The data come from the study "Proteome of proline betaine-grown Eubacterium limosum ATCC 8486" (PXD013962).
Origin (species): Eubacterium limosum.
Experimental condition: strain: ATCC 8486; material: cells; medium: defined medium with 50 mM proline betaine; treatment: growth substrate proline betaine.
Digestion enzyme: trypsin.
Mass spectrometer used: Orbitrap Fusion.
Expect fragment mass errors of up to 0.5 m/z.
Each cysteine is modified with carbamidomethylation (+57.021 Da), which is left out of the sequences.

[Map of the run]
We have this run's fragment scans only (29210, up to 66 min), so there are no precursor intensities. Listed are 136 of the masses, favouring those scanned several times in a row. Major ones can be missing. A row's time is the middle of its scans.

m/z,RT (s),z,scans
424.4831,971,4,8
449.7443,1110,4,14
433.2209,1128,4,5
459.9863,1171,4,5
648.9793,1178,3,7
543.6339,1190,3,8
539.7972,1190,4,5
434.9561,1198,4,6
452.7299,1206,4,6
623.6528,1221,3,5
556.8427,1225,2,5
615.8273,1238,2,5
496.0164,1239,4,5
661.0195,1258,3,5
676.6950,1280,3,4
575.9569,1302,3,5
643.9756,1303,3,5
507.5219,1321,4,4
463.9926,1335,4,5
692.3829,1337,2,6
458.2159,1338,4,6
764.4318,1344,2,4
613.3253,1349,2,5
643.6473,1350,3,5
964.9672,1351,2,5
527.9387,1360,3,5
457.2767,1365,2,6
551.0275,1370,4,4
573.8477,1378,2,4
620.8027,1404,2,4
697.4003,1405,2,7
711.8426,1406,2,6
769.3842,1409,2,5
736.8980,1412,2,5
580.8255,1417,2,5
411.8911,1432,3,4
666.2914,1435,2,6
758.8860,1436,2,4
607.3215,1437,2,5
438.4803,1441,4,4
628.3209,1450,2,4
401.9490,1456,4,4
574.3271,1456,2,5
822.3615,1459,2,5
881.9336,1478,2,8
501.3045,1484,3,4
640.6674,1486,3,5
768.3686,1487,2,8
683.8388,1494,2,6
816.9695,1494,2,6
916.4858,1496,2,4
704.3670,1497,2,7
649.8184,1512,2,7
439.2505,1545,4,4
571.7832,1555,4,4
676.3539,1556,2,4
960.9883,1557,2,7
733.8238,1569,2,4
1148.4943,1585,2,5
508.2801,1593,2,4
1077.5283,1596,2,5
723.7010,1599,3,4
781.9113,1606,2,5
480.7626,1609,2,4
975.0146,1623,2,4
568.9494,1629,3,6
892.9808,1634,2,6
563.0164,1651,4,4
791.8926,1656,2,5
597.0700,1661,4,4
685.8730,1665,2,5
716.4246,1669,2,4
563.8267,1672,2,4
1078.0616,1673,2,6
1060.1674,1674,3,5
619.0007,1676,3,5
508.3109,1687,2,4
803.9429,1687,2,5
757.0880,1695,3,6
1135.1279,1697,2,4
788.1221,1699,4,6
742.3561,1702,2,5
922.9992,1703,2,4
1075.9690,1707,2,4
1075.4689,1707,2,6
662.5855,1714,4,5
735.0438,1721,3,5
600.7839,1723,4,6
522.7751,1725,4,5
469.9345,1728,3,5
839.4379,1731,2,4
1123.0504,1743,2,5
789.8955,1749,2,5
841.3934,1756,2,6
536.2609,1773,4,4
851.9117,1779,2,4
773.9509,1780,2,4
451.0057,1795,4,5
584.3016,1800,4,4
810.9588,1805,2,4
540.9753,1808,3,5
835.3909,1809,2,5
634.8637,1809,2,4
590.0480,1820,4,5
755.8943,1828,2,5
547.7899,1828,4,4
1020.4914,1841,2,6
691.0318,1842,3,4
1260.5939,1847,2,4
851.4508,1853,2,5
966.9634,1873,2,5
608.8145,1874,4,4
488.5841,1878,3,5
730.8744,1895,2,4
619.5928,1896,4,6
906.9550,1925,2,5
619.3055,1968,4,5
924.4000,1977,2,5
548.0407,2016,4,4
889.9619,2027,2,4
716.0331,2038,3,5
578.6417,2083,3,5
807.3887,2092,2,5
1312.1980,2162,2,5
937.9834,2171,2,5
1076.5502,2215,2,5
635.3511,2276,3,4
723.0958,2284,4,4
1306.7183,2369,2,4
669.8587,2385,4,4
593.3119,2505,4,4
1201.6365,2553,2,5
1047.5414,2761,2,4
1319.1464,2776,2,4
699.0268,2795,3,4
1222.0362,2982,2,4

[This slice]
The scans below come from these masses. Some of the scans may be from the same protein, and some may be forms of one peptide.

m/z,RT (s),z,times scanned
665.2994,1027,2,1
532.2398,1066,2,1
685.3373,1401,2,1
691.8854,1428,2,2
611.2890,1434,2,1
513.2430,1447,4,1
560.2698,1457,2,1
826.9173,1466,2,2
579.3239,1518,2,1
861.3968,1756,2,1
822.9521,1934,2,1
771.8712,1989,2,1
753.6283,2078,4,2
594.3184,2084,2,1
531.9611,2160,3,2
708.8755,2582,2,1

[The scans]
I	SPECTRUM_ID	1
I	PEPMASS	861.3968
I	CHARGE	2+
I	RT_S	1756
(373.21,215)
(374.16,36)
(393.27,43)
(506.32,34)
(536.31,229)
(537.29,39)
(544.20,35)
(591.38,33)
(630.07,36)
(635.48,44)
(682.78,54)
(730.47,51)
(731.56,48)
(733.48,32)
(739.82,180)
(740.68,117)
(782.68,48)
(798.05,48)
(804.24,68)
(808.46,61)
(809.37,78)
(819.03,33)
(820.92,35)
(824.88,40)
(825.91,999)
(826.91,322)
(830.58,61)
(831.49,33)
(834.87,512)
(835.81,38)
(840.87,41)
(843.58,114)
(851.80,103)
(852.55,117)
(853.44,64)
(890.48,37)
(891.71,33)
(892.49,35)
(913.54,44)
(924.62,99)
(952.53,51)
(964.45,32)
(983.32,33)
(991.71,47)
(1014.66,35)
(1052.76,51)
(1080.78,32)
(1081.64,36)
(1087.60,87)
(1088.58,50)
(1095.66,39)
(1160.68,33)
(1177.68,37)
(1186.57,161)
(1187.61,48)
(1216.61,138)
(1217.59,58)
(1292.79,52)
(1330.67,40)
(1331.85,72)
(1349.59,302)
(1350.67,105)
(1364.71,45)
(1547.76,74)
Fragment annotation:
y3 373.21
y4 536.31
y6 809.37
y7 924.62
y8 1087.60
y9 1216.61
b4 393.27
b5 506.32
b6 635.48
b8 913.54
b10 1186.57
b11 1349.59
b13 1547.76
p-H2O^2 852.55
y3 isotope 374.16
y4 isotope 537.29
y8 isotope 1088.58
b10 isotope 1187.61
y9 isotope 1217.59
b11 isotope 1350.67
Ranked matches: {"SAYAIEYDCIYPTR": 0.99}
Protein: tRNA uridine 5-carboxymethylaminomethyl modification enzyme MnmG (mnmG, A0ABT5UTR6)

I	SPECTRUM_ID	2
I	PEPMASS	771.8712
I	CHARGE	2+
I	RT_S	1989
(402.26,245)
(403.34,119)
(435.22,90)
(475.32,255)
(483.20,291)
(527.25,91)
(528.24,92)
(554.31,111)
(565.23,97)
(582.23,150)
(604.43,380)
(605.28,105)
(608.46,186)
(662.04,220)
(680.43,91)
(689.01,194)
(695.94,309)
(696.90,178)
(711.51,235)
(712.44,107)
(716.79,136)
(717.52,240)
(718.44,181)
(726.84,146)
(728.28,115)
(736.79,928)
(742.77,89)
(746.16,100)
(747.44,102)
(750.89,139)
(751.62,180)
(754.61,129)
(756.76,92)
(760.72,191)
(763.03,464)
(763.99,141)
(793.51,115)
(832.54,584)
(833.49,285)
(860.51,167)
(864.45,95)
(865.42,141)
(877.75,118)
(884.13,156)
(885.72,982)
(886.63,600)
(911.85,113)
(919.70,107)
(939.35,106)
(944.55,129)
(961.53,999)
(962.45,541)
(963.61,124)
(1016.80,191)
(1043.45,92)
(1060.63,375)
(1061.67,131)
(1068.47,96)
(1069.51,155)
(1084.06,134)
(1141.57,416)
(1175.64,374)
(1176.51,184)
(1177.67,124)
Fragment annotation:
y4 475.32
y5 604.43
y6 717.52
y7 832.54
y8 961.53
y9 1060.63
y10 1175.64
y11^2 662.04
b4 483.20
b5 582.23
b6 711.51
b9 1068.47
y8-NH3 944.55
a5 554.31
p-H2O^2 763.03
y5 isotope 605.28
b6 isotope 712.44
y7 isotope 833.49
y8 isotope 962.45
y9 isotope 1061.67
y10 isotope 1176.51
Ranked matches: {"YGFDVEDLETNIK": 0.99}
Protein: GTP pyrophosphokinase (B2M23_07935, A0AAC9W2Y9)

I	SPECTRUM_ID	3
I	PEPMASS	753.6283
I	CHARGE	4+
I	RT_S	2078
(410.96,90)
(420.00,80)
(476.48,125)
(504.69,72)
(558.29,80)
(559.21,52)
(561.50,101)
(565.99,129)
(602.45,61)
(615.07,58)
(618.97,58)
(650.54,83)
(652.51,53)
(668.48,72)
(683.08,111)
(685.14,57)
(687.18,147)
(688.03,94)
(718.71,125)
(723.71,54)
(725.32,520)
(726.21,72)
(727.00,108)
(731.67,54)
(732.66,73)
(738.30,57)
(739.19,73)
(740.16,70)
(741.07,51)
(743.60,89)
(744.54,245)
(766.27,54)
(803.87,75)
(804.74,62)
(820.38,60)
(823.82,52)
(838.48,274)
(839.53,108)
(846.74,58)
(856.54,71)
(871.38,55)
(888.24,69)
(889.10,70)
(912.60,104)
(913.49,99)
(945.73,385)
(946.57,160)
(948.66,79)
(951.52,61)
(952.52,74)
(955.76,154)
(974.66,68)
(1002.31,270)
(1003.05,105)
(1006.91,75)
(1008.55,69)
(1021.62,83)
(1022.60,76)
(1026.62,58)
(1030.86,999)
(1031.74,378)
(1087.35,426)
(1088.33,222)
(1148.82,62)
Fragment annotation:
y5 602.45
y9^2 558.29
y11^2 650.54
y16^2 945.73
y17^2 1002.31
y18^2 1030.86
y19^2 1087.35
y19^3 725.32
b8 838.48
b9 951.52
b9^2 476.48
b10 1008.55
b11^2 561.50
b13^2 683.08
b16^2 856.54
b18^2 948.66
b19^2 1026.62
b26^3 955.76
y18-H2O^2 1021.62
b8-H2O 820.38
b8 isotope 839.53
Ranked matches: {"LHNTADSVIGLDQEMSAIRDEIQQAQK at M+1": 0.98}
Protein: GTP pyrophosphokinase (B2M23_07935, A0AAC9W2Y9)

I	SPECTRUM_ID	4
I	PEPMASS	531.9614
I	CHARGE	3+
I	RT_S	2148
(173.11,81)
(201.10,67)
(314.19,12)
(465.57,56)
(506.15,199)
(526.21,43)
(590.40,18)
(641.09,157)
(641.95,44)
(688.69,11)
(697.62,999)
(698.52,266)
Fragment annotation:
y10^2 641.09
y11^2 697.62
y11^3 465.57
b2 201.10
b3 314.19
a2 173.11
Ranked matches: {"SIITQMLLDEFKR": 0.90}
Protein: Uncharacterized protein (B2M23_09590, A0AAC9QU87)

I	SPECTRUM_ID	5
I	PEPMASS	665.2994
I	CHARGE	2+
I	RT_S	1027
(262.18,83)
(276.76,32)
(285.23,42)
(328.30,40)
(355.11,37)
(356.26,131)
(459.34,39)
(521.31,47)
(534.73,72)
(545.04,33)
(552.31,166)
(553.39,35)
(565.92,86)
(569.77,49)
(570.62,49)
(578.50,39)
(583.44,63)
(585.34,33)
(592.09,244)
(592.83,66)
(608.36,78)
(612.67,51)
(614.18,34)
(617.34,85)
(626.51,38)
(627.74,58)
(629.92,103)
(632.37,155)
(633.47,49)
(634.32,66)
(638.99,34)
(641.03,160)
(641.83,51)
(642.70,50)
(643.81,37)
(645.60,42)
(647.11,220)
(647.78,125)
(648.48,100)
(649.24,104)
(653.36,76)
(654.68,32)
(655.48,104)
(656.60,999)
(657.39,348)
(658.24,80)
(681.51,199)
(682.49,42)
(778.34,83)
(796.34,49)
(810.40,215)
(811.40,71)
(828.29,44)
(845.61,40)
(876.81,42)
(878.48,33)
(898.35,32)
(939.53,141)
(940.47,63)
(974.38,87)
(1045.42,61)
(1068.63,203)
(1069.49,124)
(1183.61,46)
Fragment annotation:
y2 262.18
y5 649.24
y6 778.34
y8 974.38
y9 1045.42
b2 285.23
b3 356.26
b5 552.31
b6 681.51
b7 810.40
b8 939.53
b9 1068.63
b10^2 592.09
y5-NH3 632.37
a3 328.30
p-H2O^2 656.60
b5 isotope 553.39
y5-NH3 isotope 633.47
b6 isotope 682.49
b7 isotope 811.40
b8 isotope 940.47
b9 isotope 1069.49
Ranked matches: {"RQAPVEEEENE": 0.99}
Protein: tRNA uridine 5-carboxymethylaminomethyl modification enzyme MnmG (mnmG, A0ABT5UTR6)

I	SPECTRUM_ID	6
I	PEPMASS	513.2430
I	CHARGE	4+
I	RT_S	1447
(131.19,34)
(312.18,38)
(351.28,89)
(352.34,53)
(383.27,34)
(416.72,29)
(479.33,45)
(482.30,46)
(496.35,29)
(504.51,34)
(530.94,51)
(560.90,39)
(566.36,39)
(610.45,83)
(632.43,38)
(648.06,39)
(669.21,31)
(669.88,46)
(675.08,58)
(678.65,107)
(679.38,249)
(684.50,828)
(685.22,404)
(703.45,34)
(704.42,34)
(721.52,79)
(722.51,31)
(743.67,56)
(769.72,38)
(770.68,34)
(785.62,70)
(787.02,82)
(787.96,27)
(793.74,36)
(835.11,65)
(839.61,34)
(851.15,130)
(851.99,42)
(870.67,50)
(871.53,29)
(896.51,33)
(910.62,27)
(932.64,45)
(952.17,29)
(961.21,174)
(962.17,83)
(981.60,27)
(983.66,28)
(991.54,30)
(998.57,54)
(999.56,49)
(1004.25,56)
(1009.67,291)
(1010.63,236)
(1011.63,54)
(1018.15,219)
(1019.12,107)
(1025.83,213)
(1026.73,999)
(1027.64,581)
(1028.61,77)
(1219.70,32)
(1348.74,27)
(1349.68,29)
Fragment annotation: -
Ranked matches: no peptide assigned

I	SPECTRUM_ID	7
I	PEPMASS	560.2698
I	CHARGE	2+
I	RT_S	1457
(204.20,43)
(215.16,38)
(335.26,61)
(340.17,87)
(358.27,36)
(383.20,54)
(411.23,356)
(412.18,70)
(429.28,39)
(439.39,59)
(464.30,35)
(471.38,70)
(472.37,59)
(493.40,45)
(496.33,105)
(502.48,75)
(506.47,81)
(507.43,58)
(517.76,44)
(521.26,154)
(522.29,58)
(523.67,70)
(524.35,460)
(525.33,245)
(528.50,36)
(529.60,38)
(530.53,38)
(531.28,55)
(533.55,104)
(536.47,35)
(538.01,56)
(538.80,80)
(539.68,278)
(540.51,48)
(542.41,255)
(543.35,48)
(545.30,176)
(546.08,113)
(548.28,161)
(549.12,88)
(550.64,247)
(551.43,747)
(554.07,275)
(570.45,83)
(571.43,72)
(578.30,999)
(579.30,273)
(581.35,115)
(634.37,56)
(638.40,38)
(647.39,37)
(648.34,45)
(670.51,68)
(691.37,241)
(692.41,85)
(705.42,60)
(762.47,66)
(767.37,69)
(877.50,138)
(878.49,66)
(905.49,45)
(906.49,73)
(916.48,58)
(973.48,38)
Fragment annotation:
y2 204.20
y3 335.26
y4 464.30
y5 521.26
y6 578.30
y7 691.37
y8 762.47
y9 877.50
b3 358.27
b4 429.28
b5 542.41
b9 916.48
b3-H2O 340.17
b4-H2O 411.23
b5-H2O 524.35
b6-H2O 581.35
b7-H2O 638.40
b8-H2O 767.37
a2 215.16
p-H2O^2 551.43
y5 isotope 522.29
b5 isotope 543.35
y6 isotope 579.30
y7 isotope 692.41
y9 isotope 878.49
Ranked matches: {"EIDALGGEMGK": 0.99}
Protein: tRNA uridine 5-carboxymethylaminomethyl modification enzyme MnmG (mnmG, A0ABT5UTR6)

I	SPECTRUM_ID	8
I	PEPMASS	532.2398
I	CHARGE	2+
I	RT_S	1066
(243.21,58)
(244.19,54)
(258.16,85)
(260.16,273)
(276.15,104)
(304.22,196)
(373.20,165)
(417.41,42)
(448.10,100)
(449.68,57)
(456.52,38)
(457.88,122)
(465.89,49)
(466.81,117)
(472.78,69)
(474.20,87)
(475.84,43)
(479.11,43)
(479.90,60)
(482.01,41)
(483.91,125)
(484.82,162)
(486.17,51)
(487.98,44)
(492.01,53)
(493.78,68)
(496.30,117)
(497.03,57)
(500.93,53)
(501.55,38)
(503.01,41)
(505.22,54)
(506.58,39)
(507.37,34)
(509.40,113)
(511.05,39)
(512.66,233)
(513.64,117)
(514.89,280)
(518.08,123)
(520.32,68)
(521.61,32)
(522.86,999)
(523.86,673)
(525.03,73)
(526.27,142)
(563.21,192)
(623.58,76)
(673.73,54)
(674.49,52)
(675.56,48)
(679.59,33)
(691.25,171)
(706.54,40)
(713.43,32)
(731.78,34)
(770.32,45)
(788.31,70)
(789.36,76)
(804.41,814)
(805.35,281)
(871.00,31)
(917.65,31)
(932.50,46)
Fragment annotation:
y2 276.15
y4 448.10
y5 563.21
y6 691.25
y7 804.41
y8 932.50
y8^2 466.81
b2 260.16
b3 373.20
b7 788.31
y2-H2O 258.16
y8-H2O^2 457.88
b2-NH3 243.21
b7-H2O 770.32
p-H2O^2 522.86
y7 isotope 805.35
Ranked matches: {"MQIQN[+0.9840]GDEK": 0.95}
Protein: tRNA uridine 5-carboxymethylaminomethyl modification enzyme MnmG (mnmG, A0ABT5UTR6)

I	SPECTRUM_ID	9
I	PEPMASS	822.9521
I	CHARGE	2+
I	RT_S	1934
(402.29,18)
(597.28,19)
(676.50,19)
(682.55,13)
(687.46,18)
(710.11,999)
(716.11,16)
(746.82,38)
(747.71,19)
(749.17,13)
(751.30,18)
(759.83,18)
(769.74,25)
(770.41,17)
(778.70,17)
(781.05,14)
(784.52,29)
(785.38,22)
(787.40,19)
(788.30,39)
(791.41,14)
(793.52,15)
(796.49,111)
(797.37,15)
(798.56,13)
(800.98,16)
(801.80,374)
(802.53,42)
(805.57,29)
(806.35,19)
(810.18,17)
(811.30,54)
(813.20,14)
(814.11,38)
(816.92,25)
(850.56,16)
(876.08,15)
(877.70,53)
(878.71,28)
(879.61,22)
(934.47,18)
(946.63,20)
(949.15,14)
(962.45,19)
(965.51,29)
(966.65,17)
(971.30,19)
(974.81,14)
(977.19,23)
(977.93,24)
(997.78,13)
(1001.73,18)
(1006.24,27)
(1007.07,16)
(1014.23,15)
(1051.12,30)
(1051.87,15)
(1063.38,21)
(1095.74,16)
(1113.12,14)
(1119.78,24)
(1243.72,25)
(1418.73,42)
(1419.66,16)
Fragment annotation:
y9 965.51
y13 1418.73
y13^2 710.11
b11 1243.72
p-H2O^2 814.11
y9 isotope 966.65
y13 isotope 1419.66
Ranked matches: {"LIPENIDYTAIGGLR": 0.90}
Protein: tRNA uridine 5-carboxymethylaminomethyl modification enzyme MnmG (mnmG, A0ABT5UTR6)

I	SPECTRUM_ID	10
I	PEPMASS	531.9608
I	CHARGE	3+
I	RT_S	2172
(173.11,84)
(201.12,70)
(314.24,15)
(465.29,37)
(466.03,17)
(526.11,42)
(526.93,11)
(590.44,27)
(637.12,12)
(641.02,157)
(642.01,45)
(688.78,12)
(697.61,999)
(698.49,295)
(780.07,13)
Same precursor as scan 4 and at about the same time. Shared peaks include scan 4's b2, b3, y10^2, y11^2 and y11^3.
Fragment annotation:
y9^2 590.44
y10^2 641.02
y11^2 697.61
y11^3 465.29
b2 201.12
b3 314.24
a2 173.11
Ranked matches: {"SIITQMLLDEFKR": 0.90}
Protein: Uncharacterized protein (B2M23_09590, A0AAC9QU87)

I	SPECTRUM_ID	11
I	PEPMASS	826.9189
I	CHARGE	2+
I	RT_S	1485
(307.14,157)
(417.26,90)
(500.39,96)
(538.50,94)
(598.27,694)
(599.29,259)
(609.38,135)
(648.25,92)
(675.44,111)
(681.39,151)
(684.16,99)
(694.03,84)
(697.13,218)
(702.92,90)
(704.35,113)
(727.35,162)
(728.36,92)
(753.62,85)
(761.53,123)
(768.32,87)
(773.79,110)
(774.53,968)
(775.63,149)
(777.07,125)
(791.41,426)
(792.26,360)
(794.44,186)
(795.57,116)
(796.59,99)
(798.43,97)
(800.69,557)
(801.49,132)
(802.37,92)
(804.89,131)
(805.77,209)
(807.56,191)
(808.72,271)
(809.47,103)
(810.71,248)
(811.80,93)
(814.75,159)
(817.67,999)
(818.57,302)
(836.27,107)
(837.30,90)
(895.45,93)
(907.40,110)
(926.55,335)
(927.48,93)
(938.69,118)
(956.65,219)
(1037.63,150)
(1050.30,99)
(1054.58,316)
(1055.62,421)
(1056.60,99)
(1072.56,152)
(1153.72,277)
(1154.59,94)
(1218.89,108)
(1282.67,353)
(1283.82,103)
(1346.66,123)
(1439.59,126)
Fragment annotation:
y2 307.14
y4 598.27
y6 768.32
y8 926.55
y9 1054.58
y10 1153.72
y11 1282.67
b5 500.39
b7 727.35
b10 956.65
b11 1055.62
b13 1346.66
y3-H2O 417.26
b10-H2O 938.69
b11-H2O 1037.63
p-H2O^2 817.67
b7 isotope 728.36
y8 isotope 927.48
b11 isotope 1056.60
y10 isotope 1154.59
y11 isotope 1283.82
Ranked matches: {"ITGVEVQTGAVYQCK": 0.99}
Protein: tRNA uridine 5-carboxymethylaminomethyl modification enzyme MnmG (mnmG, A0ABT5UTR6)

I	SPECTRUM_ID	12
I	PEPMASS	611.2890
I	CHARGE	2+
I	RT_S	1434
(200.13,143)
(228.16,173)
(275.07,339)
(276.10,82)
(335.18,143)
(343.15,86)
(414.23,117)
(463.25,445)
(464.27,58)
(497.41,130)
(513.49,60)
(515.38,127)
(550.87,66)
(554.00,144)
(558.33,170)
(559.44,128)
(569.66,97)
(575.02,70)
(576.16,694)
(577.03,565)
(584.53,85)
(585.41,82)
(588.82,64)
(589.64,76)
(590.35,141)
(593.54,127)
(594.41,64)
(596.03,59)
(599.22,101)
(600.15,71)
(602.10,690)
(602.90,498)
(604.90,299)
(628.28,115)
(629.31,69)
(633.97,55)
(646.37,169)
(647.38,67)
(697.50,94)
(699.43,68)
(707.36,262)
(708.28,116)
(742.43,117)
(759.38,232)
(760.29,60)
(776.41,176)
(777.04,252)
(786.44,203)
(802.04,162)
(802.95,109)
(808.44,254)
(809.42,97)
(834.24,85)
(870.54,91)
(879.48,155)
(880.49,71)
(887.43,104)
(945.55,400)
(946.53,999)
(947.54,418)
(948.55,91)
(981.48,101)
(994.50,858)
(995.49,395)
Fragment annotation:
y2 335.18
y3 463.25
y4 576.16
y5 707.36
y6 808.44
y7 879.48
y8 994.50
b2 228.16
b3 343.15
b4 414.23
b5 515.38
b6 646.37
b7 759.38
b8 887.43
y4-H2O 558.33
b6-H2O 628.28
b7-NH3 742.43
a2 200.13
p-H2O^2 602.10
y3 isotope 464.27
b6 isotope 647.38
y5 isotope 708.28
b7 isotope 760.29
y6 isotope 809.42
y7 isotope 880.49
y8 isotope 995.49
Ranked matches: {"NIDATMIQCR": 0.99}
Protein: tRNA uridine 5-carboxymethylaminomethyl modification enzyme MnmG (mnmG, A0ABT5UTR6)

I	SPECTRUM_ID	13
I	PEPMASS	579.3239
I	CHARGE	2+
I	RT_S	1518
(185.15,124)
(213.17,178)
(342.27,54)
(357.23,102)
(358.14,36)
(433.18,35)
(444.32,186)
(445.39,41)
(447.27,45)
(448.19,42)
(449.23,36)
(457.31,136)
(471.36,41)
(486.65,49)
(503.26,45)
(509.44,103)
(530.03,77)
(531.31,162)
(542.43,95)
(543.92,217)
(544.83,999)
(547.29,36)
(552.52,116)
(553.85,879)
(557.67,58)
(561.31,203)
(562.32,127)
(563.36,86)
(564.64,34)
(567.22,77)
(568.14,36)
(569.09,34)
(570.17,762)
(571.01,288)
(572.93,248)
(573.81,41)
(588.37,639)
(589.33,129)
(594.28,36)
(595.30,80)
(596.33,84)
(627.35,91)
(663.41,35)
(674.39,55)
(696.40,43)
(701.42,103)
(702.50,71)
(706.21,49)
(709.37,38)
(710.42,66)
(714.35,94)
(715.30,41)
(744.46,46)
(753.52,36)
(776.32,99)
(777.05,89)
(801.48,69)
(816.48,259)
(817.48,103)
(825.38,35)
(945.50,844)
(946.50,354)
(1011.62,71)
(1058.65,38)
Fragment annotation:
y3 357.23
y4 444.32
y5 531.31
y6 588.37
y7 701.42
y8 816.48
y9 945.50
y10 1058.65
b2 213.17
b3 342.27
b4 457.31
b6 627.35
b7 714.35
b8 801.48
b10 1011.62
b7-H2O 696.40
a2 185.15
p-H2O^2 570.17
y3 isotope 358.14
y4 isotope 445.39
y6 isotope 589.33
b7 isotope 715.30
y8 isotope 817.48
y9 isotope 946.50
Ranked matches: {"VLEDIGSSPIK": 0.99}
Protein: tRNA uridine 5-carboxymethylaminomethyl modification enzyme MnmG (mnmG, A0ABT5UTR6)

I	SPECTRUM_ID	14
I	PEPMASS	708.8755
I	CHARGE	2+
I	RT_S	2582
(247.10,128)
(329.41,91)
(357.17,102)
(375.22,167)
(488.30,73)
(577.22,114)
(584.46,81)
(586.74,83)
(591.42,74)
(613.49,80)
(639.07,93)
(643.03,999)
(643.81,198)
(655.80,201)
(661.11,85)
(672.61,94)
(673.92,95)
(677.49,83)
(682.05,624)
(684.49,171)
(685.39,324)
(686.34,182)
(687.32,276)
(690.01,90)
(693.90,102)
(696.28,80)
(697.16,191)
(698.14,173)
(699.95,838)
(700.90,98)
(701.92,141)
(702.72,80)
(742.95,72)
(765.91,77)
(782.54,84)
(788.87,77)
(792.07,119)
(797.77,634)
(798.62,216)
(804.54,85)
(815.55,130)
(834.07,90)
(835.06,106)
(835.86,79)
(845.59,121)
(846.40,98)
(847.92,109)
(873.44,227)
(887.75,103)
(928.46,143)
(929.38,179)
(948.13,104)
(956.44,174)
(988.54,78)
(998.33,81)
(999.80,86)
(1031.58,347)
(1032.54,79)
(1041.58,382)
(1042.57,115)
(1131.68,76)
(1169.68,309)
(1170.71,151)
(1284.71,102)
Fragment annotation:
y2 247.10
y3 375.22
y4 488.30
y7 845.59
y8 1031.58
b8 928.46
b9 1041.58
b10 1169.68
b11 1284.71
b11^2 or y11-H2O^2 643.03
y8 isotope 1032.54
b9 isotope 1042.57
b10 isotope 1170.71
Ranked matches: {"IGDVWDEILKDL at M+1": 0.99}
Protein: Uncharacterized protein (B2M23_09590, A0AAC9QU87)

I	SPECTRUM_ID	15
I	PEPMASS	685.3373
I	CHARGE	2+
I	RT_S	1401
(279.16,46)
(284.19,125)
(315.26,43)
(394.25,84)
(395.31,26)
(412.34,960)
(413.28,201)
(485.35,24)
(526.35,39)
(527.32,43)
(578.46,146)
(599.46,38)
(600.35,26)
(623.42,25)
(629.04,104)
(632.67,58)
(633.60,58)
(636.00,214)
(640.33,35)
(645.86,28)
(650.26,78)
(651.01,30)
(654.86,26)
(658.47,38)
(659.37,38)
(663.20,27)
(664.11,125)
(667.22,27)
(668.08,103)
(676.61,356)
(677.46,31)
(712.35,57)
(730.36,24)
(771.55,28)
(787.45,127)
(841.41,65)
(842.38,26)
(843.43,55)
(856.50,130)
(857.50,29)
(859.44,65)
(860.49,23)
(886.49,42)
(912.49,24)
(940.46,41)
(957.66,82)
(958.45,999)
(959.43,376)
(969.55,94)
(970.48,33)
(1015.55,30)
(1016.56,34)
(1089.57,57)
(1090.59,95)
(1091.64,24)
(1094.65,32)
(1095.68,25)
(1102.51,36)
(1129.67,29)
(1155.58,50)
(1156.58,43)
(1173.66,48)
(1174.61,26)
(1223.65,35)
Fragment annotation:
y3 315.26
y4 412.34
y5 527.32
y6 640.33
y7 771.55
y8 886.49
y9 1015.55
y10 1102.51
y11 1173.66
y12^2 636.00
b6 599.46
b7 730.36
b8 843.43
b9 958.45
b12 1223.65
y4-H2O 394.25
y6-NH3 623.42
y11-H2O 1155.58
y11-H2O^2 578.46
b7-H2O 712.35
b9-H2O 940.46
p-H2O^2 676.61
y4 isotope 413.28
b9 isotope 959.43
y11 isotope 1174.61
Ranked matches: {"VPASEDMIDPPAK": 0.99}
Protein: Uncharacterized protein (B2M23_09590, A0AAC9QU87)

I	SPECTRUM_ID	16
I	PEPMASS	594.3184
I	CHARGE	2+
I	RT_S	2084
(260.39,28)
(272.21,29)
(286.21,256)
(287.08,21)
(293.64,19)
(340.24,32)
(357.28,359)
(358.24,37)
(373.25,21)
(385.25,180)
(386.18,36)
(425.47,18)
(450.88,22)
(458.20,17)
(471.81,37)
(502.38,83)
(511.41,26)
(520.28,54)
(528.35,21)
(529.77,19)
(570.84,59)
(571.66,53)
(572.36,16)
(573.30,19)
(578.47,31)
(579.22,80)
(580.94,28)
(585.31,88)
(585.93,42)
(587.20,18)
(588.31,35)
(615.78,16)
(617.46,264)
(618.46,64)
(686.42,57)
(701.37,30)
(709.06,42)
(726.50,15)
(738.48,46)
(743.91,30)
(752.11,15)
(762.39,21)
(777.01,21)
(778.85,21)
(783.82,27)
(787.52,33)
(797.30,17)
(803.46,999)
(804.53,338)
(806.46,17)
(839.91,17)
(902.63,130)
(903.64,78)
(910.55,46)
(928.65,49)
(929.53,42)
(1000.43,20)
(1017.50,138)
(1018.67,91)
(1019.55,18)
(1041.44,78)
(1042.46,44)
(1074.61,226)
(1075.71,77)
Fragment annotation:
y2 260.39
y3 373.25
y4 502.38
y5 617.46
y6 803.46
y7 902.63
y8 1017.50
y9 1074.61
b3 286.21
b4 385.25
b6 686.42
b9 1041.44
b8-H2O 910.55
a4 357.28
p-H2O^2 585.31
b4 isotope 386.18
y5 isotope 618.46
y6 isotope 804.53
y7 isotope 903.64
y8 isotope 1018.67
b9 isotope 1042.46
y9 isotope 1075.71
Ranked matches: {"IGDVWDEILK": 0.99}
Protein: Uncharacterized protein (B2M23_09590, A0AAC9QU87)

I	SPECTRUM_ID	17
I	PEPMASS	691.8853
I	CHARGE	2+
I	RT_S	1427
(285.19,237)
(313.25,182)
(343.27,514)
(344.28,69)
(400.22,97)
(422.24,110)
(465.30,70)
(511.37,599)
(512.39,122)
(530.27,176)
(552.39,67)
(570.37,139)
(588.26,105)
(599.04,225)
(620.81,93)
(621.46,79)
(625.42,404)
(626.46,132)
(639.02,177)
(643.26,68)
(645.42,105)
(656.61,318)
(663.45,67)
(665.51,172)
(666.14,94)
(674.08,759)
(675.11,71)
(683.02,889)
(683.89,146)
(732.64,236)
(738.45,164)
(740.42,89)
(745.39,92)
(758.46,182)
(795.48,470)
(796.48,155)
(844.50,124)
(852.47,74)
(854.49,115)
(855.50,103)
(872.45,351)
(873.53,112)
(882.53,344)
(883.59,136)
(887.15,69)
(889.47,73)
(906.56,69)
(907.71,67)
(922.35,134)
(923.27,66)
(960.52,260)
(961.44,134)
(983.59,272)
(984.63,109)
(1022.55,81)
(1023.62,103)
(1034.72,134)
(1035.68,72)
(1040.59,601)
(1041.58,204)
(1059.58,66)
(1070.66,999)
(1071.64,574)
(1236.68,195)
Fragment annotation:
y3 343.27
y5 511.37
y6 625.42
y7 738.45
y8 795.48
y9 882.53
y10 983.59
y11 1070.66
y13^2 620.81
y14^2 656.61
b4 313.25
b5 400.22
b7 588.26
b8 645.42
b9 758.46
b10 872.45
b12 1040.59
b14 1236.68
b7-H2O 570.37
b9-H2O 740.42
b10-H2O 854.49
b12-H2O 1022.55
b12-NH3 1023.62
a4 285.19
a10 844.50
p-H2O^2 683.02
y5 isotope 512.39
y6 isotope 626.46
y8 isotope 796.48
b10 isotope 873.53
y9 isotope 883.59
y10 isotope 984.63
b12 isotope 1041.58
y11 isotope 1071.64
Ranked matches: {"AAGISTSGLNPAPVK": 0.99}
Protein: Uncharacterized protein (B2M23_09590, A0AAC9QU87)

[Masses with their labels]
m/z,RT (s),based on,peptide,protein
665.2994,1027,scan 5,RQAPVEEEENE,mnmG
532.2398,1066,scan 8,MQIQN[+0.9840]GDEK,mnmG
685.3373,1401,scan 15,VPASEDMIDPPAK,Uncharacterized protein (A0AAC9QU87)
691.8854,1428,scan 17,AAGISTSGLNPAPVK,Uncharacterized protein (A0AAC9QU87)
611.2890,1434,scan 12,NIDATMIQCR,mnmG
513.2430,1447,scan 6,unassigned,-
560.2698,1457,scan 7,EIDALGGEMGK,mnmG
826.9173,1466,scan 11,ITGVEVQTGAVYQCK,mnmG
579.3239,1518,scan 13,VLEDIGSSPIK,mnmG
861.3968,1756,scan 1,SAYAIEYDCIYPTR,mnmG
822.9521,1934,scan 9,LIPENIDYTAIGGLR,mnmG
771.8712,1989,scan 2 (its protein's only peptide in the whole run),YGFDVEDLETNIK,GTP pyrophosphokinase (A0AAC9W2Y9) (rests on one peptide)
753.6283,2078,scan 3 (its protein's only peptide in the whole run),LHNTADSVIGLDQEMSAIRDEIQQAQK at M+1,GTP pyrophosphokinase (A0AAC9W2Y9) (rests on one peptide)
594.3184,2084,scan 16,IGDVWDEILK,Uncharacterized protein (A0AAC9QU87)
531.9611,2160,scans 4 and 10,SIITQMLLDEFKR,Uncharacterized protein (A0AAC9QU87)
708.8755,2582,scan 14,IGDVWDEILKDL at M+1,Uncharacterized protein (A0AAC9QU87)

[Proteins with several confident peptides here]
- Scans 1, 5, 7, 8, 9, 11, 12 and 13: 8 peptides of tRNA uridine 5-carboxymethylaminomethyl modification enzyme MnmG (mnmG, A0ABT5UTR6). These scans cover residues 63-83, 136-150, 216-224, 339-352, 494-504, 568-582 and 623-633 of its 633 residues.
- Scans 2 and 3: 2 peptides of GTP pyrophosphokinase (B2M23_07935, A0AAC9W2Y9). These scans cover residues 60-72 and 188-214 of its 279 residues.
- Scans 4, 10, 14, 15, 16 and 17: 5 peptides of Uncharacterized protein (B2M23_09590, A0AAC9QU87). These scans cover residues 24-36, 51-65, 102-114 and 145-156 of its 156 residues.